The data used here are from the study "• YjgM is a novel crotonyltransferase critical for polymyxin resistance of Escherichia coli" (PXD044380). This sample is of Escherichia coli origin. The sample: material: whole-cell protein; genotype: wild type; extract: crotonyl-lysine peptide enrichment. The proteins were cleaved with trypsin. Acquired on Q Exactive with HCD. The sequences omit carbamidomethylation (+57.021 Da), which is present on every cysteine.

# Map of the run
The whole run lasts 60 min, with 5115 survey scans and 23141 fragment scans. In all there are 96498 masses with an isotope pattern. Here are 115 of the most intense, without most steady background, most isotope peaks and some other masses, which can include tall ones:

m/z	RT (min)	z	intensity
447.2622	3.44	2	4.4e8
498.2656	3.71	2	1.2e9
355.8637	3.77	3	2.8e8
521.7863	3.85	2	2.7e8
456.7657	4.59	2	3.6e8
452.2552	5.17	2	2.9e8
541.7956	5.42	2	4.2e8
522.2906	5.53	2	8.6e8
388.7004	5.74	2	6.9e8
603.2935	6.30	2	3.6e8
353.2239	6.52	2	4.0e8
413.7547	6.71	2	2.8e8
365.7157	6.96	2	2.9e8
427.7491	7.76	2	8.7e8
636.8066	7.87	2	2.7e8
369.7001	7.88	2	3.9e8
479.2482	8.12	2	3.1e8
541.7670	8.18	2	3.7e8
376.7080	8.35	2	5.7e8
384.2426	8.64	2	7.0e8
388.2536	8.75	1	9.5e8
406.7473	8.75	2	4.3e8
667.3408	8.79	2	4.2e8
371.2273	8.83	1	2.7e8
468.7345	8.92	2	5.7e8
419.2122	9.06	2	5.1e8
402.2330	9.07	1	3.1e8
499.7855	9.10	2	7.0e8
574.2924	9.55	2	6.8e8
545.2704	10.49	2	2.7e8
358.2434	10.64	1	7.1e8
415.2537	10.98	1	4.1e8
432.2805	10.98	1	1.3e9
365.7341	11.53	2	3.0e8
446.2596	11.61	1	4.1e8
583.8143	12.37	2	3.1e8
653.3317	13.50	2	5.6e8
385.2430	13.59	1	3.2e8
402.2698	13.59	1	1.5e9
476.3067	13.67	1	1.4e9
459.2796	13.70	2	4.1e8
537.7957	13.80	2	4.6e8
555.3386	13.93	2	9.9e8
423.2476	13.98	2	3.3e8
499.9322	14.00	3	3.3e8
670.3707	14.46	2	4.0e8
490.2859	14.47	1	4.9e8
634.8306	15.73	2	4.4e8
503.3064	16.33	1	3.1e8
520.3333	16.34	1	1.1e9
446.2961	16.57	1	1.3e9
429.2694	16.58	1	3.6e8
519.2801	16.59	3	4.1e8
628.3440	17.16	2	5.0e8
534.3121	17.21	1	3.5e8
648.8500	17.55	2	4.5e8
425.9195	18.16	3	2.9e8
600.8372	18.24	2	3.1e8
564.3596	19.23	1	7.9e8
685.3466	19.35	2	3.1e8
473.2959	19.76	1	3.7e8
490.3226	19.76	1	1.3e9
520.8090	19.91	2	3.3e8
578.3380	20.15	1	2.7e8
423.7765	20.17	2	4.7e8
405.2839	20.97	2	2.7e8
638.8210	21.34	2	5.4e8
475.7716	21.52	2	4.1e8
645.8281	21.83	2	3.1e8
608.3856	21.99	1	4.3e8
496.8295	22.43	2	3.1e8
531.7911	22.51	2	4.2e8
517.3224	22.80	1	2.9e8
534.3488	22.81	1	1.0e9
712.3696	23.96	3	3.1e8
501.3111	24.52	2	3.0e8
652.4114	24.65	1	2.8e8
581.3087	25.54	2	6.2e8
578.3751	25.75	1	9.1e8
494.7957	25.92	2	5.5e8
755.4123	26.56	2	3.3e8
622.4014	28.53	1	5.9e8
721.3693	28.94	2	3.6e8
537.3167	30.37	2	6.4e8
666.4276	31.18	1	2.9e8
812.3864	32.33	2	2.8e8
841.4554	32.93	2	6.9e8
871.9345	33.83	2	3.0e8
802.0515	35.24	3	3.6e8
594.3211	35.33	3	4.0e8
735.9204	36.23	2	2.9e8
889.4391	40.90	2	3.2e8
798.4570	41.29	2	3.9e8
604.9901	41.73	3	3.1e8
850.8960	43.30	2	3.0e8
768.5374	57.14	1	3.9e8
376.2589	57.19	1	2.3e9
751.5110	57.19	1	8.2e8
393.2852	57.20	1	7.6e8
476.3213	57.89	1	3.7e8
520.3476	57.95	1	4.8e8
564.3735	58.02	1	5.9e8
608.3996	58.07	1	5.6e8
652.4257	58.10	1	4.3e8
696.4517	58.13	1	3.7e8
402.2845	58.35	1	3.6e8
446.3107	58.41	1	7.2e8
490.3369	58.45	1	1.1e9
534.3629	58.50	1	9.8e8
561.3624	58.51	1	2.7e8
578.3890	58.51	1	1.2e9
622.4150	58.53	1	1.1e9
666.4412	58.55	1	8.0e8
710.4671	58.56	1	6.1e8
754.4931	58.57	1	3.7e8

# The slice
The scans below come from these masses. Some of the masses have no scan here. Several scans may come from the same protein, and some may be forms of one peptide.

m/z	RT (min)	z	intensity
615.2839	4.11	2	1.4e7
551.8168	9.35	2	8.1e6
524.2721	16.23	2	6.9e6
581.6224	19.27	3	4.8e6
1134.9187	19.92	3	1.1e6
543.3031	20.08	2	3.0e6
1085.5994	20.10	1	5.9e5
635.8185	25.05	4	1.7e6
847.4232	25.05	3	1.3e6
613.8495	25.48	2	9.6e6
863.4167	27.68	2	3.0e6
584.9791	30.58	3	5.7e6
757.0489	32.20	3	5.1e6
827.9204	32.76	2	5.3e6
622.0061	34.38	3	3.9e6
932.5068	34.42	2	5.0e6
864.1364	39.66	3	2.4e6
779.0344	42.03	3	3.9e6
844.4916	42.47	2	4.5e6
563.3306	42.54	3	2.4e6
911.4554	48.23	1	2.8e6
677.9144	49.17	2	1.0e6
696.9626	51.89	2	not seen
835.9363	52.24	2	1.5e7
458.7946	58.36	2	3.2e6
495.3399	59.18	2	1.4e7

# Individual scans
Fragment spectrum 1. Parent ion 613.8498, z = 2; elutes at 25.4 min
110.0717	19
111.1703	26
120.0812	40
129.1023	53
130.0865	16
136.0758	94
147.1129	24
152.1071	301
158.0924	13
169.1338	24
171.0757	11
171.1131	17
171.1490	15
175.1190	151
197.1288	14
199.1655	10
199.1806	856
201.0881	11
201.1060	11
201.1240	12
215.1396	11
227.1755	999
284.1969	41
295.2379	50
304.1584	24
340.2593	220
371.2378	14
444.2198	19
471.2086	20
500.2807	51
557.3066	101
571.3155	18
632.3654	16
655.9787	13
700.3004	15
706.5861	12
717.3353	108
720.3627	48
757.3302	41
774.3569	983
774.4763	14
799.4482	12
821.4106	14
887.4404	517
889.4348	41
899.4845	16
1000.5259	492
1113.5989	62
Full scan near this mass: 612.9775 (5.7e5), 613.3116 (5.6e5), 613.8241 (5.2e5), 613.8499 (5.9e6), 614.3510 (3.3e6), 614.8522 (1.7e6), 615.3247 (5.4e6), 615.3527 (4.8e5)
Interpretation: ILLIGCGK[Crotonyl]ER
Confidence: almost certain
Fragment ions: y1-NH3 (158.09); internal IG (171.11); y1 (175.12); a2 (199.18); b2 (227.18); internal LIG (284.20); y2 (304.16); b3 (340.26); y7++ (444.22); y3 (500.28); y4 (557.31); y5 (717.34); y6-NH3 (757.33); y6 (774.36); y7 (887.44); y8 (1000.53); y9 (1113.60)

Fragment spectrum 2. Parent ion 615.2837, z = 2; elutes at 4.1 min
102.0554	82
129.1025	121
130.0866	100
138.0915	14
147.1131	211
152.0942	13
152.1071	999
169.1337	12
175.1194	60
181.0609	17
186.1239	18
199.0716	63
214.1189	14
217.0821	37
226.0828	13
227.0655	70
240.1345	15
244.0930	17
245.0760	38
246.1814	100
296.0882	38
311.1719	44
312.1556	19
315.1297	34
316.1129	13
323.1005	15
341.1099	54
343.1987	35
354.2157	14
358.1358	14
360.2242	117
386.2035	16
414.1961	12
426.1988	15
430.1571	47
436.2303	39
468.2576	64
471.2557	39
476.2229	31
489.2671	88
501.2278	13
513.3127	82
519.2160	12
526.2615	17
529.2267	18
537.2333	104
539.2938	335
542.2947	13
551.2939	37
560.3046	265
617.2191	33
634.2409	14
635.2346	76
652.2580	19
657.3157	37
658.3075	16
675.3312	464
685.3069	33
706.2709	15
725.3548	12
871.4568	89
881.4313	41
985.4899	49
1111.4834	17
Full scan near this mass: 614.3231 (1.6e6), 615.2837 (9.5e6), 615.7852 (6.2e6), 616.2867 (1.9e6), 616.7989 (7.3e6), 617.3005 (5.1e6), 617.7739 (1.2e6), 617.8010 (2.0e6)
Interpretation: EDNK[Crotonyl]DAENVK
Confidence: almost certain
Fragment ions: a1 (102.06); y1-H2O (129.10); y1-NH3 (130.09); y1 (147.11); internal NV-CO (186.12); internal NV (214.12); a2 (217.08); internal EN-H2O (226.08); b2-H2O (227.07); internal EN (244.09); b2 (245.08); y2 (246.18); internal NK[Crotonyl] (311.17); internal K[Crotonyl]D (312.16); internal AEN (315.13); internal DAE (316.11); b3-H2O (341.11); y3-NH3 (343.20); y3 (360.22); internal AENV (414.20); internal DNK[Crotonyl] (426.20); internal DAEN (430.16); y7++ (436.23); y4-H2O (471.26); y4 (489.27); b4-H2O (537.23); y5-H2O (542.29); y5 (560.30); b5-H2O (652.26); y6-H2O (657.32); y6-NH3 (658.31); y6 (675.33); y7 (871.46); y8 (985.49)

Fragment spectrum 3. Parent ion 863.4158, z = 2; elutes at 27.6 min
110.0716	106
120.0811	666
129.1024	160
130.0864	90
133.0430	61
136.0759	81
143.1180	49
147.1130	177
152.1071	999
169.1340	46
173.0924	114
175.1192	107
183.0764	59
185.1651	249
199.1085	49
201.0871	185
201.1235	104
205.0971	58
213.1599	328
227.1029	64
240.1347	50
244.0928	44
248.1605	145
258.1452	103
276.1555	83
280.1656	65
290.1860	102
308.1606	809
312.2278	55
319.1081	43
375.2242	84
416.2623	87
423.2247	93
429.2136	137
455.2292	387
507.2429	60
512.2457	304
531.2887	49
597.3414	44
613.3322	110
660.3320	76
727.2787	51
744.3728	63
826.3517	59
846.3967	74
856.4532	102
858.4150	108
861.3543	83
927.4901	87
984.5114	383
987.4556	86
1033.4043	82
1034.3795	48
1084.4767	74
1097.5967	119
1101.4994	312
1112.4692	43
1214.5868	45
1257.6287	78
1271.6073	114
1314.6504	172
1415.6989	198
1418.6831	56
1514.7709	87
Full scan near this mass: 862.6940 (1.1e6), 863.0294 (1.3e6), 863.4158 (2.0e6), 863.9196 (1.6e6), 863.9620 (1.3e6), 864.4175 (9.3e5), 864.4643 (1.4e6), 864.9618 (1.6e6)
Interpretation: [Gln->pyro-Glu]-QK[Crotonyl]FGINENMTHVEK
Confidence: almost certain
Fragment ions: Imm-H (110.07); Imm-F (120.08); y1-H2O (129.10); y1-NH3 (130.09); y1 (147.11); internal FG (205.10); internal NE (244.09); y2-H2O (258.15); y2 (276.16); a2 (280.17); b2 (308.16); y3 (375.22); b3 (455.23); b4 (512.25); y5 (613.33); y6 (744.37); y7 (858.42); y8 (987.46); y9-NH3 (1084.48); y9 (1101.50); y10 (1214.59); y11 (1271.61); y12 (1418.68)

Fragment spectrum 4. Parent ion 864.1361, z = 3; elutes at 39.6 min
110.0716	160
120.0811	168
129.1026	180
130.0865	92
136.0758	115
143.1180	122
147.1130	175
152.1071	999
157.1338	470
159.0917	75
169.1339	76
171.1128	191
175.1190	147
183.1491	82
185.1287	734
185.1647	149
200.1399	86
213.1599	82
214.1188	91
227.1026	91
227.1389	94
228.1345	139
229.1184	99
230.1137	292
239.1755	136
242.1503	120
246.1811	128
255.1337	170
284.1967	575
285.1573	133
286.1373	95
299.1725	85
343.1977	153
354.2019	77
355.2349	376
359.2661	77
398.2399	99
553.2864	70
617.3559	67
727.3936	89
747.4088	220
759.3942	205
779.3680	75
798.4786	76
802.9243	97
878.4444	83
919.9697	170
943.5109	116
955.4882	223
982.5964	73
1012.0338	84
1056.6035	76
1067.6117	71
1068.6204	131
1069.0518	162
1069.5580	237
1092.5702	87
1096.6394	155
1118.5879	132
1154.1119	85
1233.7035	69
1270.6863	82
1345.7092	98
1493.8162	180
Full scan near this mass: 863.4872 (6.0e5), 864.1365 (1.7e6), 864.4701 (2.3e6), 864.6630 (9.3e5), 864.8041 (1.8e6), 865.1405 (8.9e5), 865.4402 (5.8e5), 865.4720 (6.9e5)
Interpretation: ALVAVNLASEEPYHNALNEK[Crotonyl]LVK
Confidence: almost certain
Fragment ions: Imm-H (110.07); y1-H2O (129.10); y1-NH3 (130.09); Imm-Y (136.08); internal VA-CO (143.12); y1 (147.11); a2 (157.13); internal VA (171.11); b2 (185.13); internal LV-CO (185.16); internal NL-CO (200.14); internal LV (213.16); internal VN (214.12); internal EP (227.10); internal NL (228.13); y2 (246.18); b3 (284.20); internal AVN (285.16); internal NLA (299.17); b4 (355.23); y3 (359.27); internal AVNL (398.24); y10++ (617.36); y12++ (747.41); y6 (798.48); y13-H2O++ (802.92); y15++ (919.97); y16++ (955.49); y8 (982.60); y17++ (1012.03); y18++ (1069.05); y18++ M+1 (1069.56); y9 (1096.64); y19++ (1118.59); y20++ (1154.11); y10 (1233.70); y12 (1493.82)

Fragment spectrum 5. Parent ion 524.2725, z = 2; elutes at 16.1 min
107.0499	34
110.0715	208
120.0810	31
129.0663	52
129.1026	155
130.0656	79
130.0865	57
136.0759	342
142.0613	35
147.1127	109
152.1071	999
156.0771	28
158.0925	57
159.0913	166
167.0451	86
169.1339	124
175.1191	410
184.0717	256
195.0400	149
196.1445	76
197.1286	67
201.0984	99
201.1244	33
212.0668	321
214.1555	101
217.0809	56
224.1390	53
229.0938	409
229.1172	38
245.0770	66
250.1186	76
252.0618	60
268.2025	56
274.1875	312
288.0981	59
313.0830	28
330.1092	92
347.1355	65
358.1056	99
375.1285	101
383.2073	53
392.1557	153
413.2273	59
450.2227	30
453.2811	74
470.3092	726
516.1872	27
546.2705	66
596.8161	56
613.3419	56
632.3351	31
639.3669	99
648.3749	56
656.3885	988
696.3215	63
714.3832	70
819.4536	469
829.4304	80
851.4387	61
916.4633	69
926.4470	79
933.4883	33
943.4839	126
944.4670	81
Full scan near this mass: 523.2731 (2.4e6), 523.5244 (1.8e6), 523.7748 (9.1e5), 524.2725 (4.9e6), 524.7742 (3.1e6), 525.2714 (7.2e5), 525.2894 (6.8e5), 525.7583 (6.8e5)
Interpretation: NNYWK[Crotonyl]VR
Confidence: almost certain
Fragment ions: Imm-Y (136.08); y1-NH3 (158.09); Imm-W (159.09); y1 (175.12); a2 (201.10); b2-NH3 (212.07); b2 (229.09); y2 (274.19); b3-NH3 (375.13); internal WK[Crotonyl] (383.21); b3 (392.16); y3-NH3 (453.28); y3 (470.31); internal YWK[Crotonyl] (546.27); y4-NH3 (639.37); y4 (656.39); y5 (819.45); y6-NH3 (916.46); y6 (933.49)

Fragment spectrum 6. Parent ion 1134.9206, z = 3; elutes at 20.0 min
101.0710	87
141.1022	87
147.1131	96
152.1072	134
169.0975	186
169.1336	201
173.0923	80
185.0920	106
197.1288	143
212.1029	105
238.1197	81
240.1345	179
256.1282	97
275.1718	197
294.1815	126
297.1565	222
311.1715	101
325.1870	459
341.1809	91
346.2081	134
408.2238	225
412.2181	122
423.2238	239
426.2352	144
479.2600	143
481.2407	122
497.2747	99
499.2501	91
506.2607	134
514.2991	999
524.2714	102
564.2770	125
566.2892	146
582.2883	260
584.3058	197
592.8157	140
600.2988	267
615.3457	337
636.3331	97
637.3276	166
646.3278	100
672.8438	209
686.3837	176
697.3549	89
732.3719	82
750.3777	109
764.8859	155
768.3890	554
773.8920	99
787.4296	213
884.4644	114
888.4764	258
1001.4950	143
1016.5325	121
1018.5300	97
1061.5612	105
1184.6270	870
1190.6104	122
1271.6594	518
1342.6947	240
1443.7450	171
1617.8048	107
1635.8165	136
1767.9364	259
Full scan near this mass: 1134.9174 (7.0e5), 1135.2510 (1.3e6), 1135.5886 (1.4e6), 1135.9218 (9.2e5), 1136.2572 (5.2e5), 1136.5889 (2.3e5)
Interpretation: APAATSTPAPK[Crotonyl]ETATTAPVQTASPAQTTATPAAGAK
Confidence: almost certain
Fragment ions: Imm-Q (101.07); a2 (141.10); y1 (147.11); b2 (169.10); internal PV-CO (169.13); internal AT (173.09); internal SP (185.09); internal PV (197.13); internal ASP-H2O (238.12); b3 (240.13); internal ASP (256.13); y3 (275.17); internal PK[Crotonyl] (294.18); internal PAQ (297.16); b4 (311.17); internal PVQ (325.19); internal PAAT (341.18); y4 (346.21); b5 (412.22); internal PK[Crotonyl]E (423.22); internal PVQT (426.24); b6-H2O (481.24); y6-NH3 (497.27); b6 (499.25); y6 (514.30); internal PK[Crotonyl]ET (524.27); b7-H2O (582.29); y13-NH3++ (584.31); y13++ (592.82); b7 (600.30); y7 (615.35); y14++ (636.33); b13-H2O++ (637.33); b13++ (646.33); b14-H2O++ (672.84); y8 (686.38); b8 (697.35); b15++ (732.37); b9-H2O (750.38); b9 (768.39); b16-H2O++ (773.89); y9 (787.43); y19++ (884.46); y10 (888.48); y11 (1016.53); b11 (1061.56); y13 (1184.63); b12 (1190.61); y14 (1271.66); y15 (1342.69); y16 (1443.75); b17 (1635.82); y19 (1767.94)

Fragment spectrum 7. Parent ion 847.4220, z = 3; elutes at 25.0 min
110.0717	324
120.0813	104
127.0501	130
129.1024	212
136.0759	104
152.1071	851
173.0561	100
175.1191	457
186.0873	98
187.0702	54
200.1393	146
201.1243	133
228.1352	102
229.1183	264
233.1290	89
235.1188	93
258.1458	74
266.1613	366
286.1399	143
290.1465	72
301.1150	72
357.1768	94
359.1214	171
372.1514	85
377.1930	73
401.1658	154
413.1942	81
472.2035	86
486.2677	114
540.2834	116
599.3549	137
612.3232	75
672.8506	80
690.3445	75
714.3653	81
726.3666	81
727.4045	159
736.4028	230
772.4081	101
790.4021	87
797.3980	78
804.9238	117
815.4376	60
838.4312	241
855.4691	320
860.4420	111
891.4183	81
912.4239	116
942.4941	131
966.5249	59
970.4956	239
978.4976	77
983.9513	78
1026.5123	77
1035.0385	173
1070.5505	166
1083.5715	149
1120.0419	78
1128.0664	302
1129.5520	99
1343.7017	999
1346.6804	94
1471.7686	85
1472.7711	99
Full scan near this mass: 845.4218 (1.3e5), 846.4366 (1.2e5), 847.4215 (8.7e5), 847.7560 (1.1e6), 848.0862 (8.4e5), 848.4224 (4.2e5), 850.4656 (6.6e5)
Interpretation: GDIDANAFQHKPYLDQQLK[Crotonyl]DR
Confidence: almost certain
Fragment ions: Imm-H (110.07); Imm-F (120.08); Imm-Y (136.08); b2 (173.06); y1 (175.12); internal AN (186.09); internal DA (187.07); internal DI-CO (201.12); internal DI (229.12); a3 (258.15); internal HK (266.16); b3 (286.14); y2 (290.15); internal DAN (301.12); internal LDQ (357.18); internal DQQ (372.15); b4 (401.17); internal FQH (413.19); b5 (472.20); y3 (486.27); y4 (599.35); y5 (727.40); y11++ (736.40); y12++ (804.92); y6 (855.47); y13-NH3++ (860.44); y14++ (942.49); y7 (970.50); y16-NH3++ (1026.51); y16++ (1035.04); y17++ (1070.55); y8 (1083.57); y18++ (1128.07); y10 (1343.70)

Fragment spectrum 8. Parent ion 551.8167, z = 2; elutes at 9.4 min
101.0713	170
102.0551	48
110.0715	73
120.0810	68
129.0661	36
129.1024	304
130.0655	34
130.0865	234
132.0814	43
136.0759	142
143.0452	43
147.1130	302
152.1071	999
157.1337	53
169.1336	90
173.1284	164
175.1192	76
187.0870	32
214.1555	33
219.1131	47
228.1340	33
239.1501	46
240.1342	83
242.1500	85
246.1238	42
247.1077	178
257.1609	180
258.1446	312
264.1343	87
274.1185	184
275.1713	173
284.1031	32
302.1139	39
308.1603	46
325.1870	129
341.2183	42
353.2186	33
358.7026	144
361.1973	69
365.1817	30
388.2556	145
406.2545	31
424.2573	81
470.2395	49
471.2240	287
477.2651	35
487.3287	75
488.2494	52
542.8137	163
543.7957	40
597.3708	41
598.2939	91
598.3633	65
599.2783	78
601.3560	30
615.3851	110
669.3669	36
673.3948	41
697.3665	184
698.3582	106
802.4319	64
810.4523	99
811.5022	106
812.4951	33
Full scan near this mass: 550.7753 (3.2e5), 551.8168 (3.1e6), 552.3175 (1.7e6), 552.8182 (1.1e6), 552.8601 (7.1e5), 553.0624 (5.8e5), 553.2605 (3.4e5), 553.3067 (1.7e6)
Interpretation: QYK[Crotonyl]QVIQK
Confidence: almost certain
Fragment ions: a1 (101.07); y1-H2O (129.10); y1-NH3 (130.09); Imm-Y (136.08); y1 (147.11); internal IQ-CO (214.16); internal QV (228.13); internal IQ (242.15); y2-H2O (257.16); y2-NH3 (258.14); a2 (264.13); b2-H2O (274.12); y2 (275.17); internal K[Crotonyl]Q (325.19); internal QVI (341.22); y3 (388.26); y6++ (406.25); internal K[Crotonyl]QV (424.26); b3-H2O (470.24); b3-NH3 (471.22); y4 (487.33); b3 (488.25); prec-H2O++ (542.81); b4-H2O (598.29); y5-NH3 (598.36); b4-NH3 (599.28); y5 (615.39); b5-H2O (697.37); b5-NH3 (698.36); b6-H2O (810.45); y6 (811.50)

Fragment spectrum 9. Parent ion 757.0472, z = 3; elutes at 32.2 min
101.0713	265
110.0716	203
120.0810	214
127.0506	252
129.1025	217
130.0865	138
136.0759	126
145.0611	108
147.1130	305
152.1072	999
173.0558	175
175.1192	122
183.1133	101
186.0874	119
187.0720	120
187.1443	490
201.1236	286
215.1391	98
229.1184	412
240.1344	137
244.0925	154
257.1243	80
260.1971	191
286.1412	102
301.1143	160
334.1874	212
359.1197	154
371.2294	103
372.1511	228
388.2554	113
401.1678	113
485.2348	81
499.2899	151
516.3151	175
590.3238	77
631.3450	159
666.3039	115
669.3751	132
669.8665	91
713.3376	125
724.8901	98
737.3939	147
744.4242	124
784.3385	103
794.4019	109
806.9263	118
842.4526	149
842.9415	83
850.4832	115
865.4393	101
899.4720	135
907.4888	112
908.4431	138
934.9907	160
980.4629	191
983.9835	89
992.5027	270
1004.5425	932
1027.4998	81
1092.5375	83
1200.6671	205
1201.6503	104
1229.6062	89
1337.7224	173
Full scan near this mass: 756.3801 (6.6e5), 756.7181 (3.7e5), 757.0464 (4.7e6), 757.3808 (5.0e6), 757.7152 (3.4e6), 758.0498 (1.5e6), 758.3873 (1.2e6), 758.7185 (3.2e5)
Against scan 7, the neutral mass is about 271.12 Da lighter. The peaks in common include scan 7's b2, b3 and b4. Shifted by that mass, divided by the ion's charge: that scan's y14++ to 806.93 (y12++ here), y16++ to 899.47 (y14++ here), y17++ to 934.99 (y15++ here), y18++ to 992.50 (y16++ here).
Interpretation: GDIDANAFQHK[Crotonyl]PYLDQQLK
Confidence: almost certain
Fragment ions: Imm-Q (101.07); Imm-H (110.07); Imm-F (120.08); y1-H2O (129.10); y1-NH3 (130.09); Imm-Y (136.08); a2 (145.06); y1 (147.11); b2 (173.06); internal AN (186.09); internal DA (187.07); internal DI-CO (201.12); internal DI (229.12); internal DQ (244.09); internal QQ (257.12); y2 (260.20); b3 (286.14); internal DAN (301.11); internal HK[Crotonyl] (334.19); y3-NH3 (371.23); internal DQQ (372.15); y3 (388.26); b4 (401.17); internal LDQQ (485.23); y4-NH3 (499.29); y4 (516.32); y5 (631.35); y11-NH3++ (724.89); y6 (744.42); y12++ (806.93); y13++ (842.45); y14++ (899.47); y7 (907.49); y15++ (934.99); y16-NH3++ (983.98); y16++ (992.50); y8 (1004.54); y9 (1200.67); y10 (1337.72)

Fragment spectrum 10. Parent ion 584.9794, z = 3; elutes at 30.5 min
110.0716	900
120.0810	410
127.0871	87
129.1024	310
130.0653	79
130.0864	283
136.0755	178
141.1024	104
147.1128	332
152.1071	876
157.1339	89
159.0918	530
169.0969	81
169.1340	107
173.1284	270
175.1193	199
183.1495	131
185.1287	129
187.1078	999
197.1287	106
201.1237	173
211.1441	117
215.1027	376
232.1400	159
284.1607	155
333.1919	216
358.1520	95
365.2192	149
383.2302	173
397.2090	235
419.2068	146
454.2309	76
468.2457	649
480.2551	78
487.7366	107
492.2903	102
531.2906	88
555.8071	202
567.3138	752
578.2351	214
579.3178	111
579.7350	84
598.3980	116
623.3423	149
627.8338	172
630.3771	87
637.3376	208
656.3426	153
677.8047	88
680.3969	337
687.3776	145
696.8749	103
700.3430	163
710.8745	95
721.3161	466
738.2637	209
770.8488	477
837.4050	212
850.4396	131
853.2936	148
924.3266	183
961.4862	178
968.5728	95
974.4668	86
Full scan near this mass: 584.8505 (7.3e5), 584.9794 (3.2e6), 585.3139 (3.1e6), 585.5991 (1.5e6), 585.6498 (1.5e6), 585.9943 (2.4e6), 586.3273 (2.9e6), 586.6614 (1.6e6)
Interpretation: none found

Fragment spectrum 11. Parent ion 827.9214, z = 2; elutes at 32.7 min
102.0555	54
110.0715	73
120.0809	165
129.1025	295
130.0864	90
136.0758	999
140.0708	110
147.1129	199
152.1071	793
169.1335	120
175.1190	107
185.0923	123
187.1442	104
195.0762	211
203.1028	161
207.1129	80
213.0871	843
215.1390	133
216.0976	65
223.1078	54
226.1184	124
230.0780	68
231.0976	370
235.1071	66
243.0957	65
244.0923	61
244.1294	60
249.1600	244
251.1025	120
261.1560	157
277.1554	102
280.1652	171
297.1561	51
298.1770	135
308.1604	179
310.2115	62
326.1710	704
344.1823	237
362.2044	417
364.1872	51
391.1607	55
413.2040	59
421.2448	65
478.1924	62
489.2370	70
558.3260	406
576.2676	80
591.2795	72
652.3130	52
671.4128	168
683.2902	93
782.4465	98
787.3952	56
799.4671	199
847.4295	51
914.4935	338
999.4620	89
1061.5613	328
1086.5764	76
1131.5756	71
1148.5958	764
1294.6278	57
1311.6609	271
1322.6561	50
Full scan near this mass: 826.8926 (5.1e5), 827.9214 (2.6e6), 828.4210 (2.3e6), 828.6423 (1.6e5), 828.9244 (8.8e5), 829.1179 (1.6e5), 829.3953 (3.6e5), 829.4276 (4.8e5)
Interpretation: ETLYSFDQLK[Crotonyl]TNK
Confidence: almost certain
Fragment ions: a1 (102.06); Imm-F (120.08); y1-H2O (129.10); y1-NH3 (130.09); Imm-Y (136.08); y1 (147.11); internal TL-CO (187.14); a2 (203.10); internal SF-CO (207.11); b2-H2O (213.09); internal TL (215.14); internal TN (216.10); internal YS-CO (223.11); b2 (231.10); internal SF (235.11); internal DQ (244.09); y2-NH3 (244.13); internal LY-CO (249.16); internal YS (251.10); y2 (261.16); internal LY (277.16); internal K[Crotonyl]T-H2O (280.17); internal K[Crotonyl]T (298.18); internal LK[Crotonyl] (310.21); b3-H2O (326.17); b3 (344.18); y3 (362.20); internal LYS (364.19); internal FDQ (391.16); internal SFDQ (478.19); b4-H2O (489.24); y4 (558.33); b5-H2O (576.27); y5 (671.41); y6-NH3 (782.45); y6 (799.47); y7 (914.49); y8 (1061.56); y9-NH3 (1131.58); y9 (1148.60); y10-NH3 (1294.63); y10 (1311.66)

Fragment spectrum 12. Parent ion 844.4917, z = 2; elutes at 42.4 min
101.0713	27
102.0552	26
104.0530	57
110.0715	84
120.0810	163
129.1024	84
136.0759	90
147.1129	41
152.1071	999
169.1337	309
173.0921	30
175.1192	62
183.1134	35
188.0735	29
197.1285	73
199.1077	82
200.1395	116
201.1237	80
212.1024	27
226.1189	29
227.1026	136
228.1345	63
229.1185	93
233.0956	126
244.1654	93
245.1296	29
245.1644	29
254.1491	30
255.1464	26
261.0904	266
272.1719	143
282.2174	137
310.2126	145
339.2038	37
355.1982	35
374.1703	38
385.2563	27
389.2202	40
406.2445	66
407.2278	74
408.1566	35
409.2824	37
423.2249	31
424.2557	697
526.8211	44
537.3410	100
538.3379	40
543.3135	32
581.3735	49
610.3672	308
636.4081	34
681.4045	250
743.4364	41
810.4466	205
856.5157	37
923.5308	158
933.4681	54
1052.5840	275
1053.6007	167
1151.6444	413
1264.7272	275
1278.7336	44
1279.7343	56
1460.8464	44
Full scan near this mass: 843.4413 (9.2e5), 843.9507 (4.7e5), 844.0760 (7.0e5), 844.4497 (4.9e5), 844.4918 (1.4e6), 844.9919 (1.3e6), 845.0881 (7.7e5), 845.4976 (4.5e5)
Interpretation: NLK[Crotonyl]IVELEAPQLPR
Confidence: almost certain
Fragment ions: Imm-Q (101.07); Imm-E (102.06); y1 (175.12); a2 (200.14); internal VE-CO (201.12); internal PQ (226.12); b2 (228.13); internal VE (229.12); y2-NH3 (255.15); y2 (272.17); internal LK[Crotonyl]-CO (282.22); internal LK[Crotonyl] (310.21); internal PQL (339.20); y3 (385.26); b3-H2O (406.24); b3-NH3 (407.23); internal K[Crotonyl]IV (409.28); b3 (424.26); b4 (537.34); y5 (610.37); b5 (636.41); y6 (681.40); y7 (810.45); y8 (923.53); y9 (1052.58); y10 (1151.64); y11 (1264.73); y12 (1460.85)

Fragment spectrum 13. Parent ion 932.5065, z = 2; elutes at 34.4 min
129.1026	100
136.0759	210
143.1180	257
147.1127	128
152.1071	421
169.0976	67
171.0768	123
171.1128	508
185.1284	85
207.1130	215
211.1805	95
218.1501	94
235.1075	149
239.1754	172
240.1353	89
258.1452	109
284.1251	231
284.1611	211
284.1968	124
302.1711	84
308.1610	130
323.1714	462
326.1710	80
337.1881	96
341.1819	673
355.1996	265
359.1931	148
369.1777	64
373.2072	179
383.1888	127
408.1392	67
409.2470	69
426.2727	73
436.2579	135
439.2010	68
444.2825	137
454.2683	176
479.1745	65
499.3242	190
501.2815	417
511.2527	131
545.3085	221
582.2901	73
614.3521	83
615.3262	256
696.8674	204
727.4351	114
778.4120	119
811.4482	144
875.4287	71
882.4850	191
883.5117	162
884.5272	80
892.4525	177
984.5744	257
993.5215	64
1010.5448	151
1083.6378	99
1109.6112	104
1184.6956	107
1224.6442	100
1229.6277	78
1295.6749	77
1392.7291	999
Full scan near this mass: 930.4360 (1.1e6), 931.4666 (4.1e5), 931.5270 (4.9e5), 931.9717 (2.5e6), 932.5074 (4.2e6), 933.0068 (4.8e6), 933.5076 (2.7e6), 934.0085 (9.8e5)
Interpretation: AVSTLPADVQAK[Crotonyl]NPWAK
Confidence: highly likely
Fragment ions: y1-H2O (129.10); a2 (143.12); y1 (147.11); internal PA (169.10); b2 (171.11); y2 (218.15); b3-H2O (240.14); b3 (258.15); internal PAD (284.13); internal STL-H2O (284.16); internal STL (302.17); b4-H2O (341.18); b4 (359.19); b5-H2O (454.27); y4 (501.28); internal PADVQ (511.25); internal PADVQA (582.29); y5 (615.33); y12++ (696.87); y6 (811.45); y7 (882.49); y8-NH3 (993.52); y8 (1010.54); y9 (1109.61); y10 (1224.64); y11 (1295.67); y12 (1392.73)

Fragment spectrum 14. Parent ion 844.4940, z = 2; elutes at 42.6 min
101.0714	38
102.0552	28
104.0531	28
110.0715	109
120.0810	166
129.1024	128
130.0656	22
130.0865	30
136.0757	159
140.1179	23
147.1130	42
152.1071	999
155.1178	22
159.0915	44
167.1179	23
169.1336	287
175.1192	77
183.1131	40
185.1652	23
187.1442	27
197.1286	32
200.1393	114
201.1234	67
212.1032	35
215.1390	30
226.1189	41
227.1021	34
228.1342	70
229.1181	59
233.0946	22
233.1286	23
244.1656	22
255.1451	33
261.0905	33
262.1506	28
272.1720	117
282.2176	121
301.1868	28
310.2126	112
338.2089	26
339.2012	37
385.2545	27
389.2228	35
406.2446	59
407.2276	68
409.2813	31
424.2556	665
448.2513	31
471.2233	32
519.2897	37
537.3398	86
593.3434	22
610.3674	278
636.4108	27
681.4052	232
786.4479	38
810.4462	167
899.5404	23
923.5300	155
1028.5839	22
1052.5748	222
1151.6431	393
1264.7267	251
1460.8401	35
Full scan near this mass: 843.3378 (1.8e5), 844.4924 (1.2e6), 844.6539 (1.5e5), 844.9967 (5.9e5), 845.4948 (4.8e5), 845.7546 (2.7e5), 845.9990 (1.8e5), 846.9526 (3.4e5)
The same precursor as scan 12 and at about the same time. Recurring here: that scan's y5, y6, y7, y8, y9, y10, y11 and y12.
Interpretation: NLK[Crotonyl]IVELEAPQLPR
Confidence: almost certain
Fragment ions: Imm-Q (101.07); Imm-E (102.06); y1 (175.12); a2 (200.14); internal VE-CO (201.12); internal PQ (226.12); b2 (228.13); internal VE (229.12); y2-NH3 (255.15); y2 (272.17); internal LK[Crotonyl]-CO (282.22); internal LK[Crotonyl] (310.21); internal PQL (339.20); y3 (385.25); b3-H2O (406.24); b3-NH3 (407.23); internal K[Crotonyl]IV (409.28); b3 (424.26); b4 (537.34); y5-NH3 (593.34); y5 (610.37); b5 (636.41); y6 (681.41); y7 (810.45); y8 (923.53); y9 (1052.57); y10 (1151.64); y11 (1264.73); y12 (1460.84)

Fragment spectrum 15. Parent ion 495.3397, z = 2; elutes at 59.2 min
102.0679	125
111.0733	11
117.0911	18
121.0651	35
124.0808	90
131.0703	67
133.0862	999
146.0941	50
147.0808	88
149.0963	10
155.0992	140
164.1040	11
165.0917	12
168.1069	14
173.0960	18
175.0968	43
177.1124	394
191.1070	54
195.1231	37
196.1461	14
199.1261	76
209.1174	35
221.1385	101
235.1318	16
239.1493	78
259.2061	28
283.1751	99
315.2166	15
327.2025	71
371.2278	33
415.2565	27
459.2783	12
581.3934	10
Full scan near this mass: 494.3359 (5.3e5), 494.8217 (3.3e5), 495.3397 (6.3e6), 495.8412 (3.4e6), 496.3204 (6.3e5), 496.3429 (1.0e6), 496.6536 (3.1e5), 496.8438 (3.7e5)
Interpretation: none found

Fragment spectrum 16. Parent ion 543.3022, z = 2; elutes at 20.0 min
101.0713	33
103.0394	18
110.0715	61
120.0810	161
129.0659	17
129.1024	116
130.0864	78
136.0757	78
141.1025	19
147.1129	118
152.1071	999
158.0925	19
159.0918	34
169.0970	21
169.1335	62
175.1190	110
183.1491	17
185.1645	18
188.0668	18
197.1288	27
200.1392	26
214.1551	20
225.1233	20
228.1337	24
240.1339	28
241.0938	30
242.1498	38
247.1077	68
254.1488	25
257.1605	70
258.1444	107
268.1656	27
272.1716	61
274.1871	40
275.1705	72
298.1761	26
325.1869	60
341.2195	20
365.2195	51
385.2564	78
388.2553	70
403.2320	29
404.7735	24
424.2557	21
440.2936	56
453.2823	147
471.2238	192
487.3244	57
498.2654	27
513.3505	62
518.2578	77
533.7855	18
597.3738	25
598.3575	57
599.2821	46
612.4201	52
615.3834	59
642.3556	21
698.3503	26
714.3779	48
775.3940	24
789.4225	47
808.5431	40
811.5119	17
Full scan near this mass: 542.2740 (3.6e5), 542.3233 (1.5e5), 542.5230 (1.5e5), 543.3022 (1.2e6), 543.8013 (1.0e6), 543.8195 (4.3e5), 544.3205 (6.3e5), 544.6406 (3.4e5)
Relative to scan 8, this peptide measures about 17.03 Da lighter. Shared peaks include scan 8's y1, y2, y3, y4 and y5. Moved by the same mass: that scan's b3 to 471.22.
Interpretation: [Gln->pyro-Glu]-QYK[Crotonyl]QVIQK
Confidence: almost certain
Fragment ions: Imm-Q (101.07); y1-H2O (129.10); y1-NH3 (130.09); Imm-Y (136.08); y1 (147.11); a2 (247.11); y2-H2O (257.16); y2-NH3 (258.14); y2 (275.17); internal QVI (341.22); y3 (388.26); internal K[Crotonyl]QV (424.26); b3 (471.22); y4 (487.32); y5-NH3 (598.36); b4 (599.28); y5 (615.38); b5 (698.35)

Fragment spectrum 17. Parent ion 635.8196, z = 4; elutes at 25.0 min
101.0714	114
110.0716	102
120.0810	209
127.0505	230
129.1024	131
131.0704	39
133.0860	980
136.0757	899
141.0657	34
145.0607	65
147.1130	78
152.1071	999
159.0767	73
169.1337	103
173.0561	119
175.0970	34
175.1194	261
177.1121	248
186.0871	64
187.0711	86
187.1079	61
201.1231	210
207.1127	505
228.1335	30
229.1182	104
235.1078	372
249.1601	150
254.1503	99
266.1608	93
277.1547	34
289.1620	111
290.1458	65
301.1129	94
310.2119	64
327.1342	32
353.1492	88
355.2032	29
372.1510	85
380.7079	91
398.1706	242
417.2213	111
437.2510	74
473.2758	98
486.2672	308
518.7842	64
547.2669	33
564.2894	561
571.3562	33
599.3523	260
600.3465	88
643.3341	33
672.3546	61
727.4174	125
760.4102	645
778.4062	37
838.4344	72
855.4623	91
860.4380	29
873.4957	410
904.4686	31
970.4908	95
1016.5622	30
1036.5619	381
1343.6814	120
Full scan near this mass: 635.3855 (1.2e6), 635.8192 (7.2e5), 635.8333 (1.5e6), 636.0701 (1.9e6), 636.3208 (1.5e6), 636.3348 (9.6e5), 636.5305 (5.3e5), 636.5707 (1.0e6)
Same neutral mass as scan 7, in a different charge state and at about the same time. The peaks in common include scan 7's y1, y2, y3, y4, y5, y6, y7 and y10.
Interpretation: GDIDANAFQHKPYLDQQLK[Crotonyl]DR
Confidence: highly likely
Fragment ions: Imm-Q (101.07); Imm-H (110.07); Imm-F (120.08); Imm-Y (136.08); a2 (145.06); b2 (173.06); y1 (175.12); y2 (290.15); internal DAN (301.11); y5-H2O++ (355.20); internal DQQ (372.15); y3 (486.27); y4 (599.35); y10++ (672.35); y5 (727.42); y6-NH3 (838.43); y6 (855.46); y13-NH3++ (860.44); y7 (970.49); y10 (1343.68)

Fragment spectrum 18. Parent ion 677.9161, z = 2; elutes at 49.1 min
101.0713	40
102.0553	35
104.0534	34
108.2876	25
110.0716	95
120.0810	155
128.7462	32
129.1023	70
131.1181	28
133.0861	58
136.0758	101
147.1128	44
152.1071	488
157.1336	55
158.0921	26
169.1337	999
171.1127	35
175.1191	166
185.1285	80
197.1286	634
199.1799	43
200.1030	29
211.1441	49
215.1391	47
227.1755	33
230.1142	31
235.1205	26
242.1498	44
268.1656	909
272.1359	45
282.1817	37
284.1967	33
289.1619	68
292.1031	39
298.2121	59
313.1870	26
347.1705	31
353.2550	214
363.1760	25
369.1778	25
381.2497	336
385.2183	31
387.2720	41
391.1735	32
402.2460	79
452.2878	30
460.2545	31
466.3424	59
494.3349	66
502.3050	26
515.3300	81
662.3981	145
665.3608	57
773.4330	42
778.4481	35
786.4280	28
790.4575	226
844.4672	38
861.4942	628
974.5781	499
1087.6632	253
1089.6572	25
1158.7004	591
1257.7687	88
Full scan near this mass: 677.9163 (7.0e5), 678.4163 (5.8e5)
Interpretation: PVALLAQFLLNR
Confidence: almost certain
Fragment ions: Imm-Q (101.07); Imm-F (120.08); internal AL-CO (157.13); y1-NH3 (158.09); a2 (169.13); internal VA (171.11); y1 (175.12); internal AL (185.13); b2 (197.13); internal LL-CO (199.18); internal AQ (200.10); internal LL (227.18); b3 (268.17); y2-NH3 (272.14); internal VAL (284.20); y2 (289.16); internal ALL (298.21); internal LAQ (313.19); internal AQF (347.17); a4 (353.26); b4 (381.25); y3-NH3 (385.22); y3 (402.25); internal LAQF (460.25); a5 (466.34); b5 (494.33); internal QFLL (502.31); y4 (515.33); y5 (662.40); y6-NH3 (773.43); y6 (790.46); y7-NH3 (844.47); y7 (861.49); y8 (974.58); y9 (1087.66); y10 (1158.70); y11 (1257.77)

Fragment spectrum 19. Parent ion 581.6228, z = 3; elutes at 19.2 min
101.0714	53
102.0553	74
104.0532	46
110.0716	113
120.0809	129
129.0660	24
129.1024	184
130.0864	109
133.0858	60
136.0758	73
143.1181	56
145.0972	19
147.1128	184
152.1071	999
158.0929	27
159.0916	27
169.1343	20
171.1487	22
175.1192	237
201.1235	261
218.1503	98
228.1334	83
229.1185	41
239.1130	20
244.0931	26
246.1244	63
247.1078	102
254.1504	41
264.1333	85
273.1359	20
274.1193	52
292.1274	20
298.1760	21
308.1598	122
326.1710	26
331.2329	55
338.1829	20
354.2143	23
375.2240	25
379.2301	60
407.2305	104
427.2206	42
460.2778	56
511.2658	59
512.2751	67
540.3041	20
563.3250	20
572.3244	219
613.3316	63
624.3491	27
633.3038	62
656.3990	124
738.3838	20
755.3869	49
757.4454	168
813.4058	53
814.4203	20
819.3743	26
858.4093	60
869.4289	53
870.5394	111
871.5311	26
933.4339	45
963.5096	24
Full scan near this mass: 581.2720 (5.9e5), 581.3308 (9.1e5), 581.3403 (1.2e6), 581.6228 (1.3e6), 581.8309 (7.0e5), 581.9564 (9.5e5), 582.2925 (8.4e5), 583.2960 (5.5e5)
Against scan 3, this peptide measures about 17.03 Da heavier. The peaks in common include scan 3's y1, y3, y5 and y7.
Interpretation: QK[Crotonyl]FGINENMTHVEK
Confidence: highly likely
Fragment ions: a1 (101.07); Imm-E (102.06); Imm-M (104.05); Imm-H (110.07); Imm-F (120.08); y1-H2O (129.10); y1-NH3 (130.09); y1 (147.11); b2-NH3 (308.16); internal THV (338.18); y3 (375.22); b4-H2O (511.27); y4 (512.28); y5 (613.33); b5-H2O (624.35); b6-H2O (738.38); y7 (858.41)

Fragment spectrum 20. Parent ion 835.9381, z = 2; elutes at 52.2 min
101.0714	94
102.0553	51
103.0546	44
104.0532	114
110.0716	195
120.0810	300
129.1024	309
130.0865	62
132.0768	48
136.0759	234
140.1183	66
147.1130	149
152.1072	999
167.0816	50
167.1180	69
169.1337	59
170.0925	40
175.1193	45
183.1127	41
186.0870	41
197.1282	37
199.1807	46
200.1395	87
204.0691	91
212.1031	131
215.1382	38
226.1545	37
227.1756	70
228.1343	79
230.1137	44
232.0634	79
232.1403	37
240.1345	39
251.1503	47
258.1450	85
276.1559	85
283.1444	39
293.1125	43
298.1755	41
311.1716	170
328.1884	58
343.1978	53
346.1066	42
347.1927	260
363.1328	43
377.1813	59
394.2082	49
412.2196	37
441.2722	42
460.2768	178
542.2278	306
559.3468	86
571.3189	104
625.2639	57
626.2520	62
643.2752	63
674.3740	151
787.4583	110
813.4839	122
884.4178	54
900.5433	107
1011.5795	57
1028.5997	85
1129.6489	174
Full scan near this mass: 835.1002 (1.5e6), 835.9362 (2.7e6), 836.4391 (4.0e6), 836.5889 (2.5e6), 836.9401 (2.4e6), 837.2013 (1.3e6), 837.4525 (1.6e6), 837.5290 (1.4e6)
Interpretation: unidentified

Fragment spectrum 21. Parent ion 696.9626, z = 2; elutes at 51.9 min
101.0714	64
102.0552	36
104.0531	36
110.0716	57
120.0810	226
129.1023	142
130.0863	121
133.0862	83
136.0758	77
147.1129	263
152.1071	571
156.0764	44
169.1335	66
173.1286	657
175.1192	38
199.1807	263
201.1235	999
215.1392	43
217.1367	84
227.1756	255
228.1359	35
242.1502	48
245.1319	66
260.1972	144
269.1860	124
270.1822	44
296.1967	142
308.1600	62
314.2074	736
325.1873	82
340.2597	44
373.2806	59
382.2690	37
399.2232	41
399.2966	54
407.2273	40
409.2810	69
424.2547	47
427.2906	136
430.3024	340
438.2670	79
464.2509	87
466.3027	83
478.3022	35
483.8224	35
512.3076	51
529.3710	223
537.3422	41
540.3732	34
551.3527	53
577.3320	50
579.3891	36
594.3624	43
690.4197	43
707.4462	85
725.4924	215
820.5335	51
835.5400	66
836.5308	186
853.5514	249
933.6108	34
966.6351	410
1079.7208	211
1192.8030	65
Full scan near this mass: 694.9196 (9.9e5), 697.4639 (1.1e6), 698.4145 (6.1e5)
Interpretation: SLLLLQK[Crotonyl]VGLIK
Confidence: almost certain
Fragment ions: Imm-Q (101.07); y1-H2O (129.10); y1-NH3 (130.09); y1 (147.11); a2 (173.13); internal LL-CO (199.18); b2 (201.12); internal LL (227.18); internal LQ (242.15); y2 (260.20); internal VGL (270.18); b3-H2O (296.20); b3 (314.21); internal QK[Crotonyl] (325.19); internal LLL (340.26); y3 (373.28); a4 (399.30); b4-H2O (409.28); internal QK[Crotonyl]V (424.25); b4 (427.29); y4 (430.30); internal K[Crotonyl]VGL (466.30); y8++ (483.82); y5 (529.37); internal LQK[Crotonyl]V (537.34); b5 (540.37); internal LLQK[Crotonyl] (551.35); y6 (725.49); y7-NH3 (836.53); y7 (853.55); y8 (966.64); y9 (1079.72); y10 (1192.80)

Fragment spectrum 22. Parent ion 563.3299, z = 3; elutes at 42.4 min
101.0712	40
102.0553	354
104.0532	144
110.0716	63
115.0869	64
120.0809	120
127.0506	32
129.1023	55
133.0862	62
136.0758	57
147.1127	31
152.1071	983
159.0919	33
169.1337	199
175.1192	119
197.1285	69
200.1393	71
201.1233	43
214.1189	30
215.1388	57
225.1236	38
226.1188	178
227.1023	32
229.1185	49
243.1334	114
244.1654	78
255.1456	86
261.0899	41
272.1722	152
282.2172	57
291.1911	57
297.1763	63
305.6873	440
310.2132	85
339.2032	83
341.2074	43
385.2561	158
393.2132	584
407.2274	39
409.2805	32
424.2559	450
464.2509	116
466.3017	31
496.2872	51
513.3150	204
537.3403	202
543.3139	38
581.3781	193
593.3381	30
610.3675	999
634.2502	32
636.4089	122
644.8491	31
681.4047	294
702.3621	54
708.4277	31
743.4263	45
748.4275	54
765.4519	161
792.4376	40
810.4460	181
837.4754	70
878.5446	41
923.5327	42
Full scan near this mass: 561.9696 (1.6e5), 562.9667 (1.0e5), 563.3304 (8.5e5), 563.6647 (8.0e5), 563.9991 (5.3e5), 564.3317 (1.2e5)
The same neutral mass as scan 12, in a different charge state and at about the same time. Shared peaks include scan 12's b5, y1, y2, y3, y5, y6, y7 and y8.
Interpretation: NLK[Crotonyl]IVELEAPQLPR
Confidence: almost certain
Fragment ions: Imm-Q (101.07); Imm-E (102.06); y1 (175.12); a2 (200.14); internal VE-CO (201.12); internal EL-CO (215.14); internal EL-H2O (225.12); internal PQ (226.12); internal VE (229.12); internal EL (243.13); y2-NH3 (255.15); y2 (272.17); internal LK[Crotonyl]-CO (282.22); y5-NH3++ (297.18); y5++ (305.69); internal LK[Crotonyl] (310.21); internal PQL (339.20); y6++ (341.21); y3 (385.26); b3-NH3 (407.23); internal K[Crotonyl]IV (409.28); b3 (424.26); y4-NH3 (496.29); y4 (513.32); b4 (537.34); y5-NH3 (593.34); y5 (610.37); b5 (636.41); y6 (681.40); b6-NH3 (748.43); b6 (765.45); y7-H2O (792.44); y7 (810.45); y8 (923.53)

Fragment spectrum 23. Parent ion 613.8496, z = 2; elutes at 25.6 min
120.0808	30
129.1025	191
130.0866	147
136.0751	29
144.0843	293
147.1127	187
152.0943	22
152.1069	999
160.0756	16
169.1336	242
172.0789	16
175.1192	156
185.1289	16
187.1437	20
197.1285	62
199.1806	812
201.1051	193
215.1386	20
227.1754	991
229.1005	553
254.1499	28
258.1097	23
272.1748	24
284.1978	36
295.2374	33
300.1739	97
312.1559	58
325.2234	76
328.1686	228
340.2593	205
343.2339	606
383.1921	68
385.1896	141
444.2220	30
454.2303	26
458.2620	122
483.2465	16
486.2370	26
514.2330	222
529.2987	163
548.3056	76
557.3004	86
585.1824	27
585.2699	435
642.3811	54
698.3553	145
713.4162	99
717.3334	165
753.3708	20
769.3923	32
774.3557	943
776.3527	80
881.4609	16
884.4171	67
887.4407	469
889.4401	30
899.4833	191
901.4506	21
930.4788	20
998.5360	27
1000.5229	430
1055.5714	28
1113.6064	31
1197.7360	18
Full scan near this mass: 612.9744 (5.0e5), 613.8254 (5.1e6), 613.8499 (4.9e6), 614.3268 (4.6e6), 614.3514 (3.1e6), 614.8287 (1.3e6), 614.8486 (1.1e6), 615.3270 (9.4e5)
The same precursor as scan 1 and at about the same time. Shared peaks include that scan's y1, y4, y5, y6, y7, y7++, y8 and y9.
Interpretation: ILLIGCGK[Crotonyl]ER
Confidence: almost certain
Fragment ions: y1 (175.12); a2 (199.18); b2 (227.18); internal GK[Crotonyl] (254.15); internal LIG (284.20); b3 (340.26); internal GK[Crotonyl]E (383.19); y7++ (444.22); y9-H2O++ (548.31); y4 (557.30); y5 (717.33); y6 (774.36); y7 (887.44); y8 (1000.52); y9 (1113.61)

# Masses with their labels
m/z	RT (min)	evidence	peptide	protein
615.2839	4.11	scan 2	EDNK[Crotonyl]DAENVK	metQ
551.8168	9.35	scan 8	QYK[Crotonyl]QVIQK	pepA
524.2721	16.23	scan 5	NNYWK[Crotonyl]VR	pepA
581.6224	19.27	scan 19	QK[Crotonyl]FGINENMTHVEK	uspE
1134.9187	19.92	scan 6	APAATSTPAPK[Crotonyl]ETATTAPVQTASPAQTTATPAAGAK	damX
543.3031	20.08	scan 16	[Gln->pyro-Glu]-QYK[Crotonyl]QVIQK	pepA
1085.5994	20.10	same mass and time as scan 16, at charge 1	[Gln->pyro-Glu]-QYK[Crotonyl]QVIQK	pepA
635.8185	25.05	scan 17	GDIDANAFQHKPYLDQQLK[Crotonyl]DR	metQ
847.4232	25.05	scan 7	GDIDANAFQHKPYLDQQLK[Crotonyl]DR	metQ
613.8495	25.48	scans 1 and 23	ILLIGCGK[Crotonyl]ER	pepA
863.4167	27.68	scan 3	[Gln->pyro-Glu]-QK[Crotonyl]FGINENMTHVEK	uspE
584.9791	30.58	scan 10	unknown	-
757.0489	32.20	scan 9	GDIDANAFQHK[Crotonyl]PYLDQQLK	metQ
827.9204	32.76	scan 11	ETLYSFDQLK[Crotonyl]TNK	pepA
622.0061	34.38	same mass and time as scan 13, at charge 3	AVSTLPADVQAK[Crotonyl]NPWAK	damX
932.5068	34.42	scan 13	AVSTLPADVQAK[Crotonyl]NPWAK	damX
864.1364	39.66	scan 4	ALVAVNLASEEPYHNALNEK[Crotonyl]LVK	uspE
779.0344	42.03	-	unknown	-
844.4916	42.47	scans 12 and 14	NLK[Crotonyl]IVELEAPQLPR	metQ
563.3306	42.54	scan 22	NLK[Crotonyl]IVELEAPQLPR	metQ
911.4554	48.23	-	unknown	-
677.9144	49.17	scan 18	PVALLAQFLLNR	pepA
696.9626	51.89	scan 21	SLLLLQK[Crotonyl]VGLIK	metQ
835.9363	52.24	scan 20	unknown	-
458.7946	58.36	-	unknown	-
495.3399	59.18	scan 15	unknown	-

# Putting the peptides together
- Scans 1, 5, 8, 11, 16, 18 and 23: 5 peptides of Cytosol aminopeptidase (pepA, P68768). These scans cover residues 73-82, 88-95, 121-127, 135-147 and 485-496 of its 503 residues.
- Scans 2, 7, 9, 12, 14, 17, 21 and 22: 5 peptides of D-methionine-binding lipoprotein MetQ (metQ, Q8X8V9). These scans cover residues 79-99, 145-156, 176-189 and 235-244 of its 271 residues.
- Scans 3, 4 and 19: 2 peptides of Universal stress protein E (uspE, P0AAC2). These scans cover residues 156-178 and 234-247 of its 316 residues.
- Scans 6 and 13: 2 peptides of Cell division protein DamX (damX, P11557). These scans cover residues 297-332 and 402-418 of its 428 residues.